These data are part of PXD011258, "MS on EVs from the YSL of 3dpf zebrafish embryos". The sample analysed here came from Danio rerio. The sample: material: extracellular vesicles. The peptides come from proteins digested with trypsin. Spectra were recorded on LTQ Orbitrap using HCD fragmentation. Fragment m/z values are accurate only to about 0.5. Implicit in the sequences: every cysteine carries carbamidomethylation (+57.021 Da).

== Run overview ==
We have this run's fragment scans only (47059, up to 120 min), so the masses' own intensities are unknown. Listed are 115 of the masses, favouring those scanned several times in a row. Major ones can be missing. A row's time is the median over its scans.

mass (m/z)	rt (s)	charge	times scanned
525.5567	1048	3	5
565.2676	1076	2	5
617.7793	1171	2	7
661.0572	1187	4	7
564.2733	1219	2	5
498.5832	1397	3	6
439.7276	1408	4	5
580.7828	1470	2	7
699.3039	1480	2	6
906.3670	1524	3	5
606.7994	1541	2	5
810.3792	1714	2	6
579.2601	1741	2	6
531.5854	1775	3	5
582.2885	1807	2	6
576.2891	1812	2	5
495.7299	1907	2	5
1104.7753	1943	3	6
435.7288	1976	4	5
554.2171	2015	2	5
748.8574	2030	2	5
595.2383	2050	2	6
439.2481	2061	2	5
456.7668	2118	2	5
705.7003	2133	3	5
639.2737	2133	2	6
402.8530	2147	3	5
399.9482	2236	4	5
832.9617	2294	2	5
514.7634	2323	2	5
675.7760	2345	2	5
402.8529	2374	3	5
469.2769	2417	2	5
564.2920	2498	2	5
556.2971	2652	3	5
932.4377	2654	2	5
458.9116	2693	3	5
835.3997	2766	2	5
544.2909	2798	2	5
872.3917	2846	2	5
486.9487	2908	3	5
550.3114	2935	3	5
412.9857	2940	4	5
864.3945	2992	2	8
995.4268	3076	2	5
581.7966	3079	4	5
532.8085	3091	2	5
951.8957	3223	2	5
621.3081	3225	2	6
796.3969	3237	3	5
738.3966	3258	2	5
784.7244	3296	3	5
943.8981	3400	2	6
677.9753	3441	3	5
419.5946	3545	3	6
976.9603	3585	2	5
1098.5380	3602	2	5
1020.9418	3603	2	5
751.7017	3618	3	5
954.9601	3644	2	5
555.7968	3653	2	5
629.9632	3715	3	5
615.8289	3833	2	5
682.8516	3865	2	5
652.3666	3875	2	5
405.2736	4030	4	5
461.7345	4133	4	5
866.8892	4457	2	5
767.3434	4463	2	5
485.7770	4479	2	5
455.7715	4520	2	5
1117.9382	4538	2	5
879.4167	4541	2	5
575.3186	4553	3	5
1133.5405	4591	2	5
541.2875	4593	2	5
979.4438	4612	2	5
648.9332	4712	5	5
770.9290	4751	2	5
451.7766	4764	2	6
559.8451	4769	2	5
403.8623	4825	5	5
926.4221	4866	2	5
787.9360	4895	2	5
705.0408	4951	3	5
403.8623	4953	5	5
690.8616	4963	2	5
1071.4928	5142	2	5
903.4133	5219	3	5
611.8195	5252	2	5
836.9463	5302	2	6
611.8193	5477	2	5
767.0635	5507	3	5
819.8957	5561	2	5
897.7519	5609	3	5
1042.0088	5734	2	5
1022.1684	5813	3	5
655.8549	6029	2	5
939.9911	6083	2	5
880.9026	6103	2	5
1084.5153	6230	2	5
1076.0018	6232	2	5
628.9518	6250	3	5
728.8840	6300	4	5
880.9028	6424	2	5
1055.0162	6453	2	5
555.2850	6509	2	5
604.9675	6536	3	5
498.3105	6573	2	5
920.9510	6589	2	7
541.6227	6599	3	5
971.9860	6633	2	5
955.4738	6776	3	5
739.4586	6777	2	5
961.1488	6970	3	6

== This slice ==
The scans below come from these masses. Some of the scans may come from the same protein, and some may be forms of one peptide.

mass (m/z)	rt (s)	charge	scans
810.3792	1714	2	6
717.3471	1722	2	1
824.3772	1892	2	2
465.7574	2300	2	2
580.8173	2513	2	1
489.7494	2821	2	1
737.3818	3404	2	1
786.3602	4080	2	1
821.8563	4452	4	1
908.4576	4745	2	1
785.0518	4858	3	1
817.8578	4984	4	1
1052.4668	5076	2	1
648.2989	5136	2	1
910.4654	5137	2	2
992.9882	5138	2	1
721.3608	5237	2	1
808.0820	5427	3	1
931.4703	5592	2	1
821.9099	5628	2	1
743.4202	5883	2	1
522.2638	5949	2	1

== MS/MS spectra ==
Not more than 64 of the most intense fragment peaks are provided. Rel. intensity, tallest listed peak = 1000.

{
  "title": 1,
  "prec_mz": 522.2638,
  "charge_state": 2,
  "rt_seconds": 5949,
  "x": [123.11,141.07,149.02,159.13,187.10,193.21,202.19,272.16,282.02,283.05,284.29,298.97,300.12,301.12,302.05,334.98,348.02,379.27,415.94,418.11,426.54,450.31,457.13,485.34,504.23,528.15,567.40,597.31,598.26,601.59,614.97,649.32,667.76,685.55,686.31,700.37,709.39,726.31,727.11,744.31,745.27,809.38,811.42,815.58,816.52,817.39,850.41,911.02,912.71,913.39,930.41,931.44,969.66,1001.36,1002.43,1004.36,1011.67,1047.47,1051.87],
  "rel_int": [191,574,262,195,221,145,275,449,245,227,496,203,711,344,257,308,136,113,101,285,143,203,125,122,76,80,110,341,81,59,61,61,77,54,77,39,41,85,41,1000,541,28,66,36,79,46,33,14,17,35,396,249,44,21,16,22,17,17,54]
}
Peaks accounted for: y(3) +TSK (334.98); y(4) +D (450.31); y(5) +F (597.31); y(5)^2 (298.97); y(6) +F (744.31); y(7) +W (930.41); b(2) +IW (300.12); b(5) +FFD (709.39); y(6)-18 (726.31); y(7)-17 (913.39); b(2)-18 (282.02); a(2) (272.16); immonium W (159.13); y(5) 13C (598.26); y(6) 13C (745.27); y(7) 13C (931.44)
Peptide call: IWFFDTSK - 99%

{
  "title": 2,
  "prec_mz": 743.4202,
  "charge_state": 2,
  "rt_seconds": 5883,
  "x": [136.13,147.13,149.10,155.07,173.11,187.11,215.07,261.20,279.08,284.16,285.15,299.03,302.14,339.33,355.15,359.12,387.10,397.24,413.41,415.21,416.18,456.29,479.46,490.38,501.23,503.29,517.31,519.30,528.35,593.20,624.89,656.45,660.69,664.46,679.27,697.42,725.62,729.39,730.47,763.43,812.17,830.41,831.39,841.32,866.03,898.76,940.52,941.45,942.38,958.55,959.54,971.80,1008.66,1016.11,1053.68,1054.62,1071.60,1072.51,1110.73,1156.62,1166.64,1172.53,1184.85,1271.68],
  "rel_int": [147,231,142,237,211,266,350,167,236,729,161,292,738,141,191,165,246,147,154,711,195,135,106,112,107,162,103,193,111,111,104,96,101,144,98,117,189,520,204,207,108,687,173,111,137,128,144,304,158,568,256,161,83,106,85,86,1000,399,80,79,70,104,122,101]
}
Peaks accounted for: y(1) +K (147.13); y(7) (729.39); y(8) +T (830.41); y(9) +K (958.55); y(10) +L (1071.60); y(11) +I (1184.85); b(2) +AT (173.11); b(3) +E (302.14); b(4) +I (415.21); b(5) +L (528.35); b(6) +K (656.45); y(2)-17 (187.11); y(9)-18 (940.52); y(10)-17 (1054.62); y(11)-18 (1166.64); b(2)-18 (155.07); b(3)-18 (284.16); b(4)-18 (397.24); b(4) 13C (416.18); y(7) 13C (730.47); y(8) 13C (831.39); y(9) 13C (959.54); y(10) 13C (1072.51)
Peptide call: ATEILKTKPEGNGK - 95%

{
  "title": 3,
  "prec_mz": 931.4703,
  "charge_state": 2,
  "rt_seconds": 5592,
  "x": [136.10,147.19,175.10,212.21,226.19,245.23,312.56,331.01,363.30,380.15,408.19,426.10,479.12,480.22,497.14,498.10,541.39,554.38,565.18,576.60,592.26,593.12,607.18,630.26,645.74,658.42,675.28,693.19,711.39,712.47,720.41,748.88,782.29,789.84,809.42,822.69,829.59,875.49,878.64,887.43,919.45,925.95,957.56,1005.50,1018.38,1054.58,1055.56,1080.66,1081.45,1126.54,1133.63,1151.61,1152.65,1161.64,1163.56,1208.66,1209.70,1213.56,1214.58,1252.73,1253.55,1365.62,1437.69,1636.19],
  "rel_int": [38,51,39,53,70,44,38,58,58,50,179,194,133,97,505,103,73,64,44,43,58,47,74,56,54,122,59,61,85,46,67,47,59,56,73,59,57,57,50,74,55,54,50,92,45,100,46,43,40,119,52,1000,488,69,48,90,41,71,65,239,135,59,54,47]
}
Peaks accounted for: y(1) +K (147.19); y(5) (658.42); y(8) +PTT (957.56); y(9) +P (1054.58); y(10) +P (1151.61); y(11) +T (1252.73); y(12) +L (1365.62); b(4) (426.10); b(5) +A (497.14); b(7) +LT (711.39); y(10)-18 (1133.63); b(4)-18 (408.19); b(5)-18 (479.12); b(6)-18 (592.26); b(7)-18 (693.19); b(9)-18 (887.43); b(5) 13C (498.10); b(7) 13C (712.47); y(9) 13C (1055.56); y(10) 13C (1152.65); y(11) 13C (1253.55)
Peptide call: (+42.01)-DGPNALTPPPTTPEWVK - 55%

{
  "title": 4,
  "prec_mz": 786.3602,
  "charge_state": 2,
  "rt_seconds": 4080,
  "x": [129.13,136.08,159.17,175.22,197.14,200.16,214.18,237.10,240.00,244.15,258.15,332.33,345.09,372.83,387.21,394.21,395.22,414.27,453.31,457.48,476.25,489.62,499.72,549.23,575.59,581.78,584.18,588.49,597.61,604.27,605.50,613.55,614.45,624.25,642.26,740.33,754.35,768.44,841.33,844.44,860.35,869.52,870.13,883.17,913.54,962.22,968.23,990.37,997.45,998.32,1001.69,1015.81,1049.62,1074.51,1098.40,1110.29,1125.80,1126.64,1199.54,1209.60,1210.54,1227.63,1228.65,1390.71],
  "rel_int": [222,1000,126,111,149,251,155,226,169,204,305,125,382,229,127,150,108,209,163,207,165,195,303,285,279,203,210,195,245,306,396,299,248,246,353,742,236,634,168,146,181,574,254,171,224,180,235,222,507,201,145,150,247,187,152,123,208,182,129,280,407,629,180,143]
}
Peaks accounted for: y(2) +YY (345.09); b(2) +RS (244.15); b(7) (740.33); b(8) +E (869.52); b(9) +Q (997.45); b(9)^2 (499.72); b(11) +ET (1227.63); b(12) +Y (1390.71); b(6)-17 (624.25); b(11)-18 (1209.60); b(11)-17 (1210.54); a(1) (129.13); immonium Y (136.08); immonium W (159.17); b(9) 13C (998.32); b(11) 13C (1228.65)
Peptide call: RSPGGWVEQETYY - 99%

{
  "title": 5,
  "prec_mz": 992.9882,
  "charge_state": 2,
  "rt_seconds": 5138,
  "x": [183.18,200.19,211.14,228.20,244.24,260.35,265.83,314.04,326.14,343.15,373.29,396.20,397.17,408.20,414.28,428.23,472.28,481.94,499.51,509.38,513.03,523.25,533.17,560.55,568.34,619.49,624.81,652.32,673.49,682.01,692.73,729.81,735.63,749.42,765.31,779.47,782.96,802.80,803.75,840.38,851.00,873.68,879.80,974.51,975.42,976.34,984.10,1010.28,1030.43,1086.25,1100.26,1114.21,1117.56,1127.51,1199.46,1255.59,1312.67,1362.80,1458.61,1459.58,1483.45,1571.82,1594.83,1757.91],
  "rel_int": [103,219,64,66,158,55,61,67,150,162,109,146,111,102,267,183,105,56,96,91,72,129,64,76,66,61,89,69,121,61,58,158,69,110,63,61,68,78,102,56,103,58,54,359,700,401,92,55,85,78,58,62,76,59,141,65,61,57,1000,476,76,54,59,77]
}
Peaks accounted for: y(2) +LK (260.35); y(3) +L (373.29); y(4) +V (472.28); y(9) (1030.43); y(10) +S (1117.56); y(13) +PDE (1458.61); y(13)^2 (729.81); y(14) +L (1571.82); y(16) +DA (1757.91); b(2) +QV (228.20); b(3) +D (343.15); b(4) +A (414.28); b(2)-17 (211.14); b(3)-17 (326.14); b(4)-18 (396.20); b(5)-18 (509.38); b(15)-18 (1594.83); a(2) (200.19); a(8) (840.38); precursor-18^2 (984.10); y(13) 13C (1459.58)
Peptide call: QVDALPDESNDEAEVLLK - 99%

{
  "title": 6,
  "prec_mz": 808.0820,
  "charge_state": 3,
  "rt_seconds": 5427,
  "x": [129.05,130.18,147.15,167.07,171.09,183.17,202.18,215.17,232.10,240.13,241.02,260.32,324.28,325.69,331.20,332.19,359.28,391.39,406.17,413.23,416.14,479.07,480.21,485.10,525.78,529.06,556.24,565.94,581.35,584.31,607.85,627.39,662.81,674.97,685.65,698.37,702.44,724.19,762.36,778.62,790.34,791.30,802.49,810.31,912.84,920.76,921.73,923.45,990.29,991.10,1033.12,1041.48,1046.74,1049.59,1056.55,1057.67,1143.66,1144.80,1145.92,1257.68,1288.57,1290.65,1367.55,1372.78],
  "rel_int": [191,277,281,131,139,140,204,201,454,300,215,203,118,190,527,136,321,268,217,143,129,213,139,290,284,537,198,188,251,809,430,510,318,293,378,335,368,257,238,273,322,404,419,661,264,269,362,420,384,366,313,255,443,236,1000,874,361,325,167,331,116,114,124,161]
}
Peaks accounted for: y(1) +K (147.15); y(2) +L (260.32); y(3) +V (359.28); y(6) +LDD (702.44); y(9) +PEQ (1056.55); y(9)^2 (529.06); y(10) +S (1143.66); y(17)^2 (921.73); y(18)^2 +H (990.29); y(19)^2 +I (1046.74); y(19)^3 (698.37); b(2) +AC (232.10); b(3) +V (331.20); b(5) +IH (581.35); b(8) +GGD (810.31); b(8)^2 (406.17); b(9) +L (923.45); y(1)-18 (129.05); y(1)-17 (130.18); b(13)-18^2 (674.97); precursor-18^3 (802.49); y(10) 13C (1144.80)
Peptide call: ACVIHGGDLKDLSPEQLDDVLK - 99%

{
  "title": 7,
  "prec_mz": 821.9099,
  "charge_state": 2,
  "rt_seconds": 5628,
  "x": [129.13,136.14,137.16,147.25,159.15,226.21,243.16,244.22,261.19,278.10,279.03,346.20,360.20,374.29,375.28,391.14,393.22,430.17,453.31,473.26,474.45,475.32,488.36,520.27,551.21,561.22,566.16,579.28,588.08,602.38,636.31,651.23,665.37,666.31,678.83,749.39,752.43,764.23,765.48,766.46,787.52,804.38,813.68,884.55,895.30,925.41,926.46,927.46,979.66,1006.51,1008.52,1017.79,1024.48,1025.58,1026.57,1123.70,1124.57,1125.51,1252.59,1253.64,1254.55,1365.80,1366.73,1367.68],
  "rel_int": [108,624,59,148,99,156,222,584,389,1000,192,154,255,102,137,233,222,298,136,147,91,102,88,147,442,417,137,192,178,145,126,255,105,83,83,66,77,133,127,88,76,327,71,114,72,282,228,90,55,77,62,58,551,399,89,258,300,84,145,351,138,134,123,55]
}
Peaks accounted for: y(2) +NK (261.19); y(3) +V (360.20); y(4) +I (473.26); y(5) +Y (636.31); y(7) +CE (925.41); y(8) +V (1024.48); y(9) +V (1123.70); y(10) +E (1252.59); y(11) +I (1365.80); b(2) +YN (278.10); b(3) +I (391.14); b(4) +E (520.27); y(1)-18 (129.13); y(2)-18 (243.16); y(8)-18 (1006.51); b(5)-17 (602.38); b(3)-17 or y(6)-18^2 (374.29); y(8) 13C (1025.58); y(11) 13C (1366.73)
Peptide call: YNIEVVCEYIVNK - 99%

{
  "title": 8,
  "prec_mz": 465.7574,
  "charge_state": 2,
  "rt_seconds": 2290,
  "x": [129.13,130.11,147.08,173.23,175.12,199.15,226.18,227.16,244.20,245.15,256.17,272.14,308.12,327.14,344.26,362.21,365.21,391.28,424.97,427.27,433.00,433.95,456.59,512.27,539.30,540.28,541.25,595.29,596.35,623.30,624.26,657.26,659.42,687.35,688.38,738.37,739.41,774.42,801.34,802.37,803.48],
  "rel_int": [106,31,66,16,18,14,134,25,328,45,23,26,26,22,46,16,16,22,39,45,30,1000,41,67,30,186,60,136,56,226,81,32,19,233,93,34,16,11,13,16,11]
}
Peaks accounted for: y(1) +K (147.08); y(2) +P (244.20); y(3) +M(+15.99) (391.28); b(2) +KP (226.18); b(3) +T (327.14); b(5) +VN (540.28); b(6) +M(+15.99) (687.35); y(1)-18 (129.13); a(5) (512.27); b(5) 13C (541.25)
Peptide call: KPTVNM(+15.99)PK - 99%

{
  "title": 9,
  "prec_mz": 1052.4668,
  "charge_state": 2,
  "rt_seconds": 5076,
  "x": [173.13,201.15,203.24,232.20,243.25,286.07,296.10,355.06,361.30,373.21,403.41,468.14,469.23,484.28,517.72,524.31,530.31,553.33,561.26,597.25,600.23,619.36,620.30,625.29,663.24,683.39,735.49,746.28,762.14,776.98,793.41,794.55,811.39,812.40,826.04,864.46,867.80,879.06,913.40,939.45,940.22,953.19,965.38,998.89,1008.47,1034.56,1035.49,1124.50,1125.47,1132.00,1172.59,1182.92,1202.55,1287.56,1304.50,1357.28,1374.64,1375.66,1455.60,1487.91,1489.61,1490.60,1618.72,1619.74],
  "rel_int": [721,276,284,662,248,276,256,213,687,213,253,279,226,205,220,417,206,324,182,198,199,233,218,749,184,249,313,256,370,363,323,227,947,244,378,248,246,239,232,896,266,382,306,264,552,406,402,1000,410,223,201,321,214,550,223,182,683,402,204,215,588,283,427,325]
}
Peaks accounted for: y(2) +GR (232.20); y(3) +E (361.30); y(4) +Y (524.31); y(5) +T (625.29); y(6) +W (811.39); y(7) +Q (939.45); y(9) +GQ (1124.50); y(10) +Y (1287.56); y(11) +S (1374.64); y(12) +D (1489.61); y(13) +E (1618.72); b(2) +SI (201.15); b(4) +GD (373.21); y(6)-18 (793.41); b(4)-18 (355.06); b(5)-18 (468.14); b(6)-18 (597.25); a(2) (173.13); y(6) 13C (812.40); y(9) 13C (1125.47); y(11) 13C (1375.66); y(12) 13C (1490.60); y(13) 13C (1619.74)
Peptide call: SIGDLEDSYGQQWTYEGR - 99%

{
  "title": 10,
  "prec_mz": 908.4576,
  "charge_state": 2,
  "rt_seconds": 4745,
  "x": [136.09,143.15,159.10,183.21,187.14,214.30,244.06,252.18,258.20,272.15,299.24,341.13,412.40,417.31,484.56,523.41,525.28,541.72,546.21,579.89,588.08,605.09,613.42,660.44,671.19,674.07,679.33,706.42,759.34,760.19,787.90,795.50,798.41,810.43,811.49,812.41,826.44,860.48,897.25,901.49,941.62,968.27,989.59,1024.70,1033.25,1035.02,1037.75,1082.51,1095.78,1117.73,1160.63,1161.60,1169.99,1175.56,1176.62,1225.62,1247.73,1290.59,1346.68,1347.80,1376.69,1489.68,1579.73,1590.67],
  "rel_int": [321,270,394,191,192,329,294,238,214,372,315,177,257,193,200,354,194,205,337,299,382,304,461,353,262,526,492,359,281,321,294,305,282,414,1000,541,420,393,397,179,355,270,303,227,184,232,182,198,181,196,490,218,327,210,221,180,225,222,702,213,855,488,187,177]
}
Peaks accounted for: y(6) (660.44); y(7) +V (759.34); y(8) +T (860.48); y(9) +E (989.59); y(11) +GN (1160.63); y(13) +SE (1376.69); y(14) +I (1489.68); b(3) +GVG (214.30); b(9)-17 (810.43); y(3)-18 or a(4) (299.24); a(5) or y(4)-18 (412.40); y(11) 13C (1161.60)
Peptide call: GVGIISEGNETVDDIAAR - 90%

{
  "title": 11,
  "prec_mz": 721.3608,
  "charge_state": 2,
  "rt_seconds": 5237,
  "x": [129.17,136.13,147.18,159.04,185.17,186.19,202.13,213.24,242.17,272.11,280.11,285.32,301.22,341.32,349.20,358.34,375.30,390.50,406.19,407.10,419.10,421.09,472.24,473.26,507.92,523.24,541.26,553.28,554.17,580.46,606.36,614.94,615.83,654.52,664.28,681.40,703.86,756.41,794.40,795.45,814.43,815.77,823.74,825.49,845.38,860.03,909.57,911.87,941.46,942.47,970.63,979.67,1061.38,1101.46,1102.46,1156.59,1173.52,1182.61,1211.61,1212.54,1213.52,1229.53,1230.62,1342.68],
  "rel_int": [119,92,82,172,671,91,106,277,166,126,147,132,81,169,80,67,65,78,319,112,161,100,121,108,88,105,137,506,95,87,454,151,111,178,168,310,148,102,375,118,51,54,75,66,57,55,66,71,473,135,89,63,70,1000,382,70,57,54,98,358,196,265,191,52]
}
Peaks accounted for: y(1) +K (147.18); y(3) +SD (349.20); y(4) +G (406.19); y(5) +F (553.28); y(6) +Q (681.40); y(7) +I (794.40); y(8) +F (941.46); y(9) +C (1101.46); y(10) +Q (1229.53); y(11) +L (1342.68); b(2) +VL (213.24); y(1)-18 (129.17); y(6)-17 (664.28); y(10)-18 (1211.61); y(10)-17 (1212.54); y(10)-18^2 (606.36); a(2) (185.17); b(3) or y(6)^2 (341.32); y(4) 13C (407.10); y(5) 13C (554.17); y(7) 13C (795.45); y(8) 13C (942.47); y(9) 13C (1102.46); y(10)-17 13C (1213.52); y(10) 13C (1230.62)
Peptide call: VLQCFIQFGSDK - 99%

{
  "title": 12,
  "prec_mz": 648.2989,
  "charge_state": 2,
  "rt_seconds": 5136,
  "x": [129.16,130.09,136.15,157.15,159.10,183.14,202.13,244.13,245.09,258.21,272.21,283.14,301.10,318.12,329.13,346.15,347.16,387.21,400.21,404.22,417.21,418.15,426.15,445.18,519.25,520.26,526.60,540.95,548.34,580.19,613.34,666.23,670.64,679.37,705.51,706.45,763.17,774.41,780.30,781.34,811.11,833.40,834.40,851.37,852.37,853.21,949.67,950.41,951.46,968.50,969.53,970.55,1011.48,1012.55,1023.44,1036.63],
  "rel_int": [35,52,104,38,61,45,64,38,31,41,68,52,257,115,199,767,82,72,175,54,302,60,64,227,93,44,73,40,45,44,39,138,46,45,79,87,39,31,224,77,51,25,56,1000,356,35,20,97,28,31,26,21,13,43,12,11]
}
Peaks accounted for: nothing assigned
Peptide call: no reliable match

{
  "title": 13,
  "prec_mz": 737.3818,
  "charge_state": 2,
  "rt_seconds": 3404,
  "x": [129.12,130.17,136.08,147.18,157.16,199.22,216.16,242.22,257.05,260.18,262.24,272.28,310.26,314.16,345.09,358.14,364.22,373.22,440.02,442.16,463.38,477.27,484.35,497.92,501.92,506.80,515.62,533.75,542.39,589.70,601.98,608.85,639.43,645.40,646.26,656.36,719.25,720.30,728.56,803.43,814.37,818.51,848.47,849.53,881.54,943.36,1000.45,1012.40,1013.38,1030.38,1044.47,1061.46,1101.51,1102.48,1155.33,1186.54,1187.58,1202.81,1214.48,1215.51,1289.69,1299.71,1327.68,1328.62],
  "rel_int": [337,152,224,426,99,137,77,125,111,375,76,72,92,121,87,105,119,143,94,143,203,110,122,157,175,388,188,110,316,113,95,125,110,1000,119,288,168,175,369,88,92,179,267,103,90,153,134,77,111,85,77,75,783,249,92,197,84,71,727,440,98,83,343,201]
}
Peaks accounted for: y(1) +K (147.18); y(2) +L (260.18); y(3) +L (373.22); y(8) (818.51); y(11) +AGD (1061.46); b(1) +(+42.01)-R (199.22); b(2) +D (314.16); b(4) +VA (484.35); b(6) +GD (656.36); b(7)^2 +A (364.22); b(8) +S (814.37); b(9) +E (943.36); b(10) +S (1030.38); b(11) +A (1101.51); b(12) +L (1214.48); b(13) +L (1327.68); y(1)-18 (129.12); y(2)-18 (242.22); y(11)-17 (1044.47); b(6)-17 (639.43); b(10)-18 (1012.40); b(10)-17 (1013.38); a(13) (1299.71); precursor-18^2 (728.56); b(11) 13C (1102.48); b(12) 13C (1215.51); b(13) 13C (1328.62)
Peptide call: (+42.01)-RDVAGDASESALLK - 25%

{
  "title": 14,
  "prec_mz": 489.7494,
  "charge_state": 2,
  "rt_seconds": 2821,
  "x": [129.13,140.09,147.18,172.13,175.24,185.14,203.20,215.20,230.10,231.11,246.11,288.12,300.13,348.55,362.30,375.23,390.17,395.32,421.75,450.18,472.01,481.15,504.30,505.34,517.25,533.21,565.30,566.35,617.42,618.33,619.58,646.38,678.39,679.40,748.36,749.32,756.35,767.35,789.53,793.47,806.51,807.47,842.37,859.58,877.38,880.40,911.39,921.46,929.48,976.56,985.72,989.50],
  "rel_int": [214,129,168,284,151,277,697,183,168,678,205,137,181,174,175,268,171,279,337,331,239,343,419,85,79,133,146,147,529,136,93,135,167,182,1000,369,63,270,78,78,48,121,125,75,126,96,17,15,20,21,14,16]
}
Peaks accounted for: y(1) +R (175.24); y(2) +I (288.12); y(3) +S (375.23); y(4) +E (504.30); y(5) +I (617.42); y(6) +M (748.36); y(7) +E (877.38); b(2) +TE (231.11); b(3) +M (362.30); y(7)-18 (859.58); a(2) (203.20); precursor-18^2 (481.15); y(4) 13C (505.34); y(5) 13C (618.33); y(6) 13C (749.32)
Peptide call: TEMIESIR - 99%

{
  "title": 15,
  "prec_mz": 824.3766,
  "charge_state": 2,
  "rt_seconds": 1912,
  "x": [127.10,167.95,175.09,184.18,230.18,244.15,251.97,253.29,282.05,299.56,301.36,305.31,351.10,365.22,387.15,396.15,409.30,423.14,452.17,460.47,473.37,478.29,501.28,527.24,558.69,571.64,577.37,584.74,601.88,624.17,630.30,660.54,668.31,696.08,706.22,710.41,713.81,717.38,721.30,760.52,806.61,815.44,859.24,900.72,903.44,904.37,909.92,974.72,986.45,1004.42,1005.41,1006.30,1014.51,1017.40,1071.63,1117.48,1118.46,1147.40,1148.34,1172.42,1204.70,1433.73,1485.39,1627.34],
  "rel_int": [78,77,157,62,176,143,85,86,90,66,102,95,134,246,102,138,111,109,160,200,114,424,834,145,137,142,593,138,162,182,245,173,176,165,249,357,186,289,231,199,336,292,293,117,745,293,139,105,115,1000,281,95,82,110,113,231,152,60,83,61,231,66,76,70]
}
Peaks accounted for: y(1) +R (175.09); y(4) +PQT (501.28); y(5) +E (630.30); y(6) +S (717.38); y(8) +GE (903.44); y(8)^2 (452.17); y(9) +T (1004.42); y(10) +L (1117.48); y(11) +S (1204.70); y(12)^2 +S(+27.99) (660.54); y(13) +N (1433.73); b(11) (1147.40); y(3)-17 (387.15); y(9)-18 (986.45); precursor-18^2 (815.44); y(8) 13C (904.37); y(9) 13C (1005.41); y(10) 13C (1118.46)
Peptide call: VDNS(+27.99)SLTGESEPQTR - 75%; else (+27.99)-VDNSSLTGESEPQTR - 5%; else VDNSS(+27.99)LTGESEPQTR - 5%
These differ only in where the modification sits.

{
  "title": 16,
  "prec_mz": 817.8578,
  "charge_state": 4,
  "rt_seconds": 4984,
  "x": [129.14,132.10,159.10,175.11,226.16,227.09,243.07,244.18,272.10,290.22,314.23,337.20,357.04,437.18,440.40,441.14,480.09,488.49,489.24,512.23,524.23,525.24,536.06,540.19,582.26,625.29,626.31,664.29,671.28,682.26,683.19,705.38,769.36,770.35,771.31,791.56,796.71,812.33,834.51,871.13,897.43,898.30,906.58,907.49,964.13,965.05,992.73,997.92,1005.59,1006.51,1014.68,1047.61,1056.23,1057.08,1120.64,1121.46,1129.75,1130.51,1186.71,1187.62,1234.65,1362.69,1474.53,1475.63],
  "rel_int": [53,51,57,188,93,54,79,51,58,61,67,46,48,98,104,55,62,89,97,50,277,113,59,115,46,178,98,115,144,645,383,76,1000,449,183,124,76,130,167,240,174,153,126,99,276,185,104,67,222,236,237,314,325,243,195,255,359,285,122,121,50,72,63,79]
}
Peaks accounted for: y(1) +R (175.11); y(2) +D (290.22); y(3) +F (437.18); y(4) +S (524.23); y(5) +T (625.29); y(6) +G (682.26); y(7) +S (769.36); y(8) +Q (897.43); b(5) (540.19); b(6) +M (671.28); b(12) (1474.53); b(14)^2 +HE (871.13); b(15)^2 +A (906.58); b(16)^2 +D (964.13); b(17)^2 +T (1014.68); b(19)^2 +TE (1129.75); b(20)^2 +N (1186.71); b(20)^3 (791.56); y(2)-18 (272.10); y(6)-18 (664.29); b(3)-18 (314.23); b(17)-18^2 (1005.59); b(18)-18^2 (1056.23); b(19)-18^2 (1120.64); a(5) (512.23); immonium W (159.10); y(4) 13C (525.24); y(5) 13C (626.31); y(7) 13C (770.35)
Peptide call: MTVAHMWFDNQIHEADTTENQSGTSFDR - 99%

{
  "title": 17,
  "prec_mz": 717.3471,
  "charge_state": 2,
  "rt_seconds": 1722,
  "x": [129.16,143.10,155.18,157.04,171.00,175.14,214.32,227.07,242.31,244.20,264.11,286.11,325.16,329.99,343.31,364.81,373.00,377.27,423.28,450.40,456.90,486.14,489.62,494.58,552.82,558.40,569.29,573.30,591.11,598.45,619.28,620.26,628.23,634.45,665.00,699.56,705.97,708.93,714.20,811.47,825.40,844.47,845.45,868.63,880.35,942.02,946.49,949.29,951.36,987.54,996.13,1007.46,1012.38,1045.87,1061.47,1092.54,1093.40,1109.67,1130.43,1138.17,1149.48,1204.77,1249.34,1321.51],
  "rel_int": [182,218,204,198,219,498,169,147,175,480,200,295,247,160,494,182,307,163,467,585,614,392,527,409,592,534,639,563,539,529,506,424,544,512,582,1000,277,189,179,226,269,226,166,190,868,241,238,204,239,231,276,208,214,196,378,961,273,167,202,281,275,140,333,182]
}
Peaks accounted for: y(1) +R (175.14); y(4) +PTL (486.14); y(9) (946.49); y(10) +D (1061.47); y(12) +TS (1249.34); b(3) +SPT (286.11); b(4) +S (373.00); y(11)-18 (1130.43); b(7)-18 (628.23); a(2) or y(1)-18 (157.04)
Peptide call: SPTSDGTNSTPTLR - 98%

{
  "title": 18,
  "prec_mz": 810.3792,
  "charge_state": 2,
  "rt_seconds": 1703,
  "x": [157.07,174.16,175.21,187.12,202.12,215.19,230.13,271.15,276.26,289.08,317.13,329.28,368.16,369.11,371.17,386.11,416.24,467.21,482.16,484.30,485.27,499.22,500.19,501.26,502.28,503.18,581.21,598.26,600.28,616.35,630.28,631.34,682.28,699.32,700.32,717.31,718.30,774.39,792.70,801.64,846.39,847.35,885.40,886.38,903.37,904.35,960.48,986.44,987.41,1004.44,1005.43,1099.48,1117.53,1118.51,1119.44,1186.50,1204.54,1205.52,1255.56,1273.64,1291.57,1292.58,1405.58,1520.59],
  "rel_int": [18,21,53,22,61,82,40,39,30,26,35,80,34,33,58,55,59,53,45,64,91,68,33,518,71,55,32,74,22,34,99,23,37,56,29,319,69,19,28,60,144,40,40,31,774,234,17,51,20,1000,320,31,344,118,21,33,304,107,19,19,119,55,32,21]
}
Peaks accounted for: y(1) +R (175.21); y(2) +T (276.26); y(4) +PQ (501.26); y(5) +E (630.28); y(7) +ES (846.39); y(8) +G (903.37); y(9) +T (1004.44); y(10) +L (1117.53); y(11) +S (1204.54); y(12) +S (1291.57); y(13) +N (1405.58); y(14) +D (1520.59); b(2) +VD (215.19); b(4) +NS (416.24); b(6) +SL (616.35); b(8) +TG (774.39); b(11) +ESE (1119.44); y(1)-18 (157.07); y(3)-18 (386.11); y(4)-17 (484.30); y(9)-18 (986.44); y(10)-18 (1099.48); y(11)-18 (1186.50); y(12)-18 (1273.64); b(5)-18 (485.27); b(6)-18 (598.26); a(2) (187.12); y(6) or b(7) (717.31); y(4) 13C (502.28); y(5) 13C (631.34); y(7) 13C (847.35); y(8) 13C (904.35); y(9) 13C (1005.43); y(10) 13C (1118.51); y(11) 13C (1205.52); y(12) 13C (1292.58)
Peptide call: VDNSSLTGESEPQTR - 99%

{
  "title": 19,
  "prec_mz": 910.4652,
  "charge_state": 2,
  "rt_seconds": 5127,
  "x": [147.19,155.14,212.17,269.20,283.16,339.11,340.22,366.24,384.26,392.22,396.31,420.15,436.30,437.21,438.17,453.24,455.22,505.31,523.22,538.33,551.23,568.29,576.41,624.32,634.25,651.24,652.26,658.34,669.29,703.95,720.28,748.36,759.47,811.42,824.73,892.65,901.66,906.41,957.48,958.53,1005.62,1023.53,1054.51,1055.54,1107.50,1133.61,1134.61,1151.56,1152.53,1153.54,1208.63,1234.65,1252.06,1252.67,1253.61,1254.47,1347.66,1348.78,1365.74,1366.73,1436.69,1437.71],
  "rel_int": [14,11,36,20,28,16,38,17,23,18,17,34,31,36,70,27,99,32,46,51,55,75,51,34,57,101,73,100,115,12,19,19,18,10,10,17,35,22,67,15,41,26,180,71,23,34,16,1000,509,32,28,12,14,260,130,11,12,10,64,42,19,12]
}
Peaks accounted for: y(5) (658.34); y(8) +PTT (957.48); y(9) +P (1054.51); y(10) +P (1151.56); y(10)^2 (576.41); y(11) +T (1252.67); y(12) +L (1365.74); b(4) (384.26); b(5) +A (455.22); b(6) +L (568.29); b(7) +T (669.29); y(10)-18 (1133.61); y(11)-18 (1234.65); y(12)-18 (1347.66); b(5)-18 (437.21); b(5)-17 (438.17); b(6)-17 (551.23); b(7)-18 (651.24); b(8)-18 (748.36); precursor-18^2 (901.66); y(8) 13C (958.53); y(9) 13C (1055.54); y(10) 13C (1152.53); y(11) 13C (1253.61); y(12) 13C (1366.73)
Peptide call: DGPNALTPPPTTPEWVK - 99%

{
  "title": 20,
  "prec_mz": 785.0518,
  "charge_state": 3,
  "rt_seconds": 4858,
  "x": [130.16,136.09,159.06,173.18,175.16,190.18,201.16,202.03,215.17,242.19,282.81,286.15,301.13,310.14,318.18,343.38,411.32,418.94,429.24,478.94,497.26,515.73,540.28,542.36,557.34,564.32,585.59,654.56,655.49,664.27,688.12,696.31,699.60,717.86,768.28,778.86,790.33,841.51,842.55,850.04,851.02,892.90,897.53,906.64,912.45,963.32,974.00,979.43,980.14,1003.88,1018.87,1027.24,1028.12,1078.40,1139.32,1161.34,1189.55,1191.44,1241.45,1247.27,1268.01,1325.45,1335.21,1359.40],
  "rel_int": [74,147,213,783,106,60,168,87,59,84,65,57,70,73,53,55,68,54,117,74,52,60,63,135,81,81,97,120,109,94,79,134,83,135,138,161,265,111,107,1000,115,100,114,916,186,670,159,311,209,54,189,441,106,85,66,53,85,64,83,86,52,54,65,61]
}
Peaks accounted for: y(1) +R (175.16); y(12)^2 (717.86); y(12)^3 (478.94); y(13)^2 +T (768.28); y(14)^2 +Y (850.04); y(15)^2 +I (906.64); y(16)^2 +L (963.32); y(17)^2 +Q (1027.24); b(2) +DG (173.18); b(3) +Q (301.13); b(4) +Q (429.24); b(4)^2 (215.17); b(5) +L (542.36); y(2)-17 (286.15); b(4)-18 (411.32); b(15)^2 or y(15)-18^2 (897.53); immonium Y (136.09)
Peptide call: DGQQLIYTPFREDTETVGQR - 99%

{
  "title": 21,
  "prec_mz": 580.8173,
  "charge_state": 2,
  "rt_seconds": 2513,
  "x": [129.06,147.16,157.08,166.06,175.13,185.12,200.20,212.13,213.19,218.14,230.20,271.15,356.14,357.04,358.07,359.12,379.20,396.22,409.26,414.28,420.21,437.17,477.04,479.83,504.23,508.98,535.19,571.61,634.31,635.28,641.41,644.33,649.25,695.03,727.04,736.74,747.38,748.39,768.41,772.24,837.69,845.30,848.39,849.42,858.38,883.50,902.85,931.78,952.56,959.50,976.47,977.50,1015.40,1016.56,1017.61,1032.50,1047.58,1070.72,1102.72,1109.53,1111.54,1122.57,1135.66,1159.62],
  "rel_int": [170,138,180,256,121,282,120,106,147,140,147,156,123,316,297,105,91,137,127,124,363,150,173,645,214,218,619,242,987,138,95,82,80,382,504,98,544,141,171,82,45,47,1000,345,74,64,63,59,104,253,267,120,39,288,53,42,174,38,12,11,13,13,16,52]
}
Peaks accounted for: y(1) +R (175.13); y(4) +TGS (420.21); y(5) +D (535.19); y(6) +V (634.31); y(7) +L (747.38); y(8) +T (848.39); y(9) +Q (976.47); y(10) +A (1047.58); b(2) +LA (185.12); b(4) +QT (414.28); y(9)-17 (959.50); y(9)-18^2 (479.83); b(4)-18 (396.22); a(2) or y(1)-18 (157.08); precursor-18^2 (571.61); y(6) 13C (635.28); y(7) 13C (748.39); y(8) 13C (849.42); y(9) 13C (977.50)
Peptide call: LAQTLVDTGSR - 99%

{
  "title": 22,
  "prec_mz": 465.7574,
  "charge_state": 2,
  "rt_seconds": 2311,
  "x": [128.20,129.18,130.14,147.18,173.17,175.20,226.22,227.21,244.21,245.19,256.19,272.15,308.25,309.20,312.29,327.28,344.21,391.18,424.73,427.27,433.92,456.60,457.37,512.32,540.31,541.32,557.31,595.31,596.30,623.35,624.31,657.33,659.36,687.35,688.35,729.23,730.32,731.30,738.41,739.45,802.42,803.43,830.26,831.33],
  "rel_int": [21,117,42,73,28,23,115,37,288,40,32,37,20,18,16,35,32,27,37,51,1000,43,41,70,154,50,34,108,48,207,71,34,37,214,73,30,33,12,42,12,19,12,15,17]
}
Same precursor as scan 8 and at about the same time. The peaks in common include scan 8's b(2), b(3), b(5), b(6), y(1), y(2) and y(3).
Peaks accounted for: y(1) +K (147.18); y(2) +P (244.21); y(3) +M(+15.99) (391.18); b(2) +KP (226.22); b(3) +T (327.28); b(5) +VN (540.31); b(6) +M(+15.99) (687.35); y(1)-18 (129.18); a(5) (512.32); a(6) (659.36); b(5) 13C (541.32)
Peptide call: KPTVNM(+15.99)PK - 99%

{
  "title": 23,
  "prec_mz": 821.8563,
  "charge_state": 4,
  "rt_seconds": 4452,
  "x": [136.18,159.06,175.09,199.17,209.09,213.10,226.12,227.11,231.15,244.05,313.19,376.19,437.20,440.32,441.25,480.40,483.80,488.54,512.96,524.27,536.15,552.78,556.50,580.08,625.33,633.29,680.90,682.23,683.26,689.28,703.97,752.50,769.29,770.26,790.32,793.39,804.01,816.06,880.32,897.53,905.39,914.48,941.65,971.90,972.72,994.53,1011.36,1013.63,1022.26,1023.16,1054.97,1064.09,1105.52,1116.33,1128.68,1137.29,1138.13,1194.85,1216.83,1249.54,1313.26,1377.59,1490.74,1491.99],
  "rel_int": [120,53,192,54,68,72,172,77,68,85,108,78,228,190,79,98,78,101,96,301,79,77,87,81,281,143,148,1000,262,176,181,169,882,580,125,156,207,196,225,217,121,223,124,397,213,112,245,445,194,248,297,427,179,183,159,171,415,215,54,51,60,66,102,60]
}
Relative to scan 16, this peptide measures about 15.99 Da heavier. The peaks in common include scan 16's y(1), y(3), y(4), y(6), y(7) and y(8). Moved by the same mass, divided by the ion's charge: scan 16's b(12) to 1490.74, b(15)^2 to 914.48, b(16)^2 to 971.90, b(17)^2 to 1022.26, b(19)^2 to 1137.29.
Peaks accounted for: y(1) +R (175.09); y(3) +FD (437.20); y(4) +S (524.27); y(5)^2 +T (313.19); y(6) +G (682.23); y(7) +S (769.29); y(8) +Q (897.53); y(9) +N (1011.36); b(10) (1249.54); b(11) +Q (1377.59); b(11)^2 (689.28); b(12) +I (1490.74); b(15)^2 +HEA (914.48); b(16)^2 +D (971.90); b(17)^2 +T (1022.26); b(19)^2 +TE (1137.29); b(20)^2 +N (1194.85); y(8)-17 (880.32); b(2)-18 (231.15); b(15)-18^2 (905.39); b(17)-18^2 (1013.63); b(18)-18^2 (1064.09); b(19)-18^2 (1128.68); y(5) or b(10)^2 (625.33); immonium W (159.06); y(6) 13C (683.26)
Peptide call: M(+15.99)TVAHMWFDNQIHEADTTENQSGTSFDR - 80%; else MTVAHM(+15.99)WFDNQIHEADTTENQSGTSFDR - 15%
These differ only in where the modification sits.

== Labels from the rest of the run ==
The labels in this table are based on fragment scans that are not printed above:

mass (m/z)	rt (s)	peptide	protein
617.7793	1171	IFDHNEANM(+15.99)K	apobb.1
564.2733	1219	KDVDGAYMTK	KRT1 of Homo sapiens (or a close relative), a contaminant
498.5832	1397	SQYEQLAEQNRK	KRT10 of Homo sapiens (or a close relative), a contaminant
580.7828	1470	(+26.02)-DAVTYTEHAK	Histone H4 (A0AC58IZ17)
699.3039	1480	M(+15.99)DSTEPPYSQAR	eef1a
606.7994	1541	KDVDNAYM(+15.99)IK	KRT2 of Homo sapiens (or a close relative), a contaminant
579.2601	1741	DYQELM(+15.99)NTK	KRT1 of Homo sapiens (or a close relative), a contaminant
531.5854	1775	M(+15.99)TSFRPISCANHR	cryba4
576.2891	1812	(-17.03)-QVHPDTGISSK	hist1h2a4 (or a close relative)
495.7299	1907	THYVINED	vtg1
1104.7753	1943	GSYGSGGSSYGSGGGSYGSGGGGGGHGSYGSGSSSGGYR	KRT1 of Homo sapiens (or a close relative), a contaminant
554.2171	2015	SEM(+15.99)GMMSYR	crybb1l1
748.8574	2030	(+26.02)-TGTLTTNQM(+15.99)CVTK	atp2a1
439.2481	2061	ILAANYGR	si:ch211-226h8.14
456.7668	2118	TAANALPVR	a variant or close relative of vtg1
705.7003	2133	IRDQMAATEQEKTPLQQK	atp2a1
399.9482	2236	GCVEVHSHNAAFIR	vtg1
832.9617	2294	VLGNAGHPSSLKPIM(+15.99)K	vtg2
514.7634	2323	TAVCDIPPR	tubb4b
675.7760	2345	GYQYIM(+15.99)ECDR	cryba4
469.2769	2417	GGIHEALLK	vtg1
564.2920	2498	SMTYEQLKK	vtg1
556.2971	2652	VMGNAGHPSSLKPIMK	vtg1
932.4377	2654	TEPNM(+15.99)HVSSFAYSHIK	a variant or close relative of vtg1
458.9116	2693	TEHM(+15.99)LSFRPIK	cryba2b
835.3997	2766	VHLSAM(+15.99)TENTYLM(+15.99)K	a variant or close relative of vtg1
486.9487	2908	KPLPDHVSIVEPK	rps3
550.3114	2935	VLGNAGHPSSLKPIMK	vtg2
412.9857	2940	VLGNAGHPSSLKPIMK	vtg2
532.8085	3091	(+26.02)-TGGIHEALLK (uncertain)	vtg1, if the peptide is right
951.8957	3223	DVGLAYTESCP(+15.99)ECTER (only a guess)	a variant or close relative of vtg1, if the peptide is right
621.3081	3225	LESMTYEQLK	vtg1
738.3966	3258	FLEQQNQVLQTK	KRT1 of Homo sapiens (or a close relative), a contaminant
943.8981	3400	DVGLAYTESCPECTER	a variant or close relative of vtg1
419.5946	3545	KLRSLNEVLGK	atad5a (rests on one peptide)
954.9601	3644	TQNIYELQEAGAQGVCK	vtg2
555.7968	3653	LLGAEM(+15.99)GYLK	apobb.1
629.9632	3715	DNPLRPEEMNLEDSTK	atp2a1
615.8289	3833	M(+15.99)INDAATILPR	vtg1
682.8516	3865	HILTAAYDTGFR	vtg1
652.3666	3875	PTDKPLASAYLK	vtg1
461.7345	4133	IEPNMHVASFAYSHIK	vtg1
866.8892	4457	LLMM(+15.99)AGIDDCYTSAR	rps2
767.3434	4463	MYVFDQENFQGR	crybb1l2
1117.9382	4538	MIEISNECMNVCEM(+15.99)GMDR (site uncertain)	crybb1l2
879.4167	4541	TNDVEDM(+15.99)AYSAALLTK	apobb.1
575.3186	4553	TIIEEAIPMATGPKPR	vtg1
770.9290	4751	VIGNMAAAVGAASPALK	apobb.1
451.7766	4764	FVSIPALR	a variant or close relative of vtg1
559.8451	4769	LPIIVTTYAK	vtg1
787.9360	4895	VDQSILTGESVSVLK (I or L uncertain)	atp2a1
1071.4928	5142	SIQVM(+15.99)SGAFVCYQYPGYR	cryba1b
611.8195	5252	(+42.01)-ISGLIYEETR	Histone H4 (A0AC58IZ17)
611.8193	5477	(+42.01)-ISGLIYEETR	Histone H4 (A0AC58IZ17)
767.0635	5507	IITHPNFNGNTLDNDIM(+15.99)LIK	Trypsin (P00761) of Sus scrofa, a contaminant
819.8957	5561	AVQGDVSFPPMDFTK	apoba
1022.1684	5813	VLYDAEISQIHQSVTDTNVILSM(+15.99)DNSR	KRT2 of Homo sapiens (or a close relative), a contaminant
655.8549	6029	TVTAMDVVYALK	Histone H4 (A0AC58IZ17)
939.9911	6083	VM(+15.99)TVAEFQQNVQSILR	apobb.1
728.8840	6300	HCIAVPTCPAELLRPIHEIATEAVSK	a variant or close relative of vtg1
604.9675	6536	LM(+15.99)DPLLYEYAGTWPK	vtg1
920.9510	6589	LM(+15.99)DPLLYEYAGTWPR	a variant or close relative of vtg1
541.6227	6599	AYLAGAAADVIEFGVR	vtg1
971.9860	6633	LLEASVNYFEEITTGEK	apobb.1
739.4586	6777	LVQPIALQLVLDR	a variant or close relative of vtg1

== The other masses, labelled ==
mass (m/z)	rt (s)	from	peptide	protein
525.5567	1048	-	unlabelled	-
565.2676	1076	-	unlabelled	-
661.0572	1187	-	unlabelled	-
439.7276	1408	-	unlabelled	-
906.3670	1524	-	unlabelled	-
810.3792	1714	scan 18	VDNSSLTGESEPQTR	atp1a1a.1
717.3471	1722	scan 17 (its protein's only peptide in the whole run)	SPTSDGTNSTPTLR	ank2a (rests on one peptide)
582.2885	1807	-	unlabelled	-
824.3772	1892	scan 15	VDNS(+27.99)SLTGESEPQTR (site uncertain)	atp1a1a.1
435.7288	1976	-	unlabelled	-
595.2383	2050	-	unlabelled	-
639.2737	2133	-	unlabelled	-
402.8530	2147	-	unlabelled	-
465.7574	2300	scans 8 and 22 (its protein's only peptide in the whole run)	KPTVNM(+15.99)PK	si:ch211-125o16.4 (rests on one peptide)
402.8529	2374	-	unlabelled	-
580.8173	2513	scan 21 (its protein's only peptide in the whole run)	LAQTLVDTGSR	znf618 (rests on one peptide)
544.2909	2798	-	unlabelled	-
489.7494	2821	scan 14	TEMIESIR	pum3
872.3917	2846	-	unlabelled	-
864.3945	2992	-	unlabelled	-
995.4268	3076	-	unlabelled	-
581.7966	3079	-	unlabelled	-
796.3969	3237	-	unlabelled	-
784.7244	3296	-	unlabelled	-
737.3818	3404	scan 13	(+42.01)-RDVAGDASESALLK (only a guess)	atp1a1a.1, if the peptide is right
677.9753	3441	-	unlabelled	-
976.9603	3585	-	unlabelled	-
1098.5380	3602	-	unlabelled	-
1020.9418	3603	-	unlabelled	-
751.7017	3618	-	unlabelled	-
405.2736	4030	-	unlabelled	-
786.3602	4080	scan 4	RSPGGWVEQETYY	a variant or close relative of atp1a1a.1
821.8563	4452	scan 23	M(+15.99)TVAHMWFDNQIHEADTTENQSGTSFDR (site uncertain)	atp1a1a.1
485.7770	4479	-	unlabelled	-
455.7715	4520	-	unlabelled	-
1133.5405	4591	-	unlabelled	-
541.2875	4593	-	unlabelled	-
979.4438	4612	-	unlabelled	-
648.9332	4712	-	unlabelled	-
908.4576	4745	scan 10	GVGIISEGNETVDDIAAR	a variant or close relative of atp1a1a.1
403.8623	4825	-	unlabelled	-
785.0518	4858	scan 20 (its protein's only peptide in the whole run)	DGQQLIYTPFREDTETVGQR	psen1 (rests on one peptide)
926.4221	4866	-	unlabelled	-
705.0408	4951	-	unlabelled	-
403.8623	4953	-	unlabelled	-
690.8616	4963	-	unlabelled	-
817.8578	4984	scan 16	MTVAHMWFDNQIHEADTTENQSGTSFDR	atp1a1a.1
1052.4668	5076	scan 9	SIGDLEDSYGQQWTYEGR	a variant or close relative of atp1a1a.1
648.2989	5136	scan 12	unlabelled	-
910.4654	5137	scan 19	DGPNALTPPPTTPEWVK	atp1a1a.1
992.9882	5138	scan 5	QVDALPDESNDEAEVLLK	tmem110l
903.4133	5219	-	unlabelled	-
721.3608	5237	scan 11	VLQCFIQFGSDK	pum3
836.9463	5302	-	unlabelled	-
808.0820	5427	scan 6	ACVIHGGDLKDLSPEQLDDVLK	atp1a1a.1
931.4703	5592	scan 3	(+42.01)-DGPNALTPPPTTPEWVK (uncertain)	atp1a1a.1, if the peptide is right
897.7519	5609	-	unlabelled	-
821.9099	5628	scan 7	YNIEVVCEYIVNK	eif2s3
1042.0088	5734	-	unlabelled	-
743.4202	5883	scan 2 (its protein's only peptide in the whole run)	ATEILKTKPEGNGK	Interferon-inducible GTPase 5-like (A0A8M9PK25) (rests on one peptide)
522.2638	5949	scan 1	IWFFDTSK	tmem110l
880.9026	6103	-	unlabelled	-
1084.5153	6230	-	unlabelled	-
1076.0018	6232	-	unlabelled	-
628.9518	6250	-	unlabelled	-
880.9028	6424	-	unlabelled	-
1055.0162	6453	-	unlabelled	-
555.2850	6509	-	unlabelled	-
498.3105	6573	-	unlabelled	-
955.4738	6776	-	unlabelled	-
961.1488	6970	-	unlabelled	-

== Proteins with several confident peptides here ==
- Scans 1 and 5: 2 peptides of Transmembrane protein 110, like isoform X1 (tmem110l, A0AC58J5R9). These scans cover residues 64-71 and 233-250 of its 292 residues.
- Scans 4, 6, 9, 10, 15, 16, 18, 19 and 23: 7 peptides of Sodium/potassium-transporting ATPase subunit alpha (atp1a1a.1, Q9DGL6) or of its close relatives. Scans 3 and 13 may belong here too.
- Scans 11 and 14: 2 peptides of Pumilio homolog 3 (pum3, X1WGX5). These scans cover residues 165-176 and 328-335 of its 629 residues.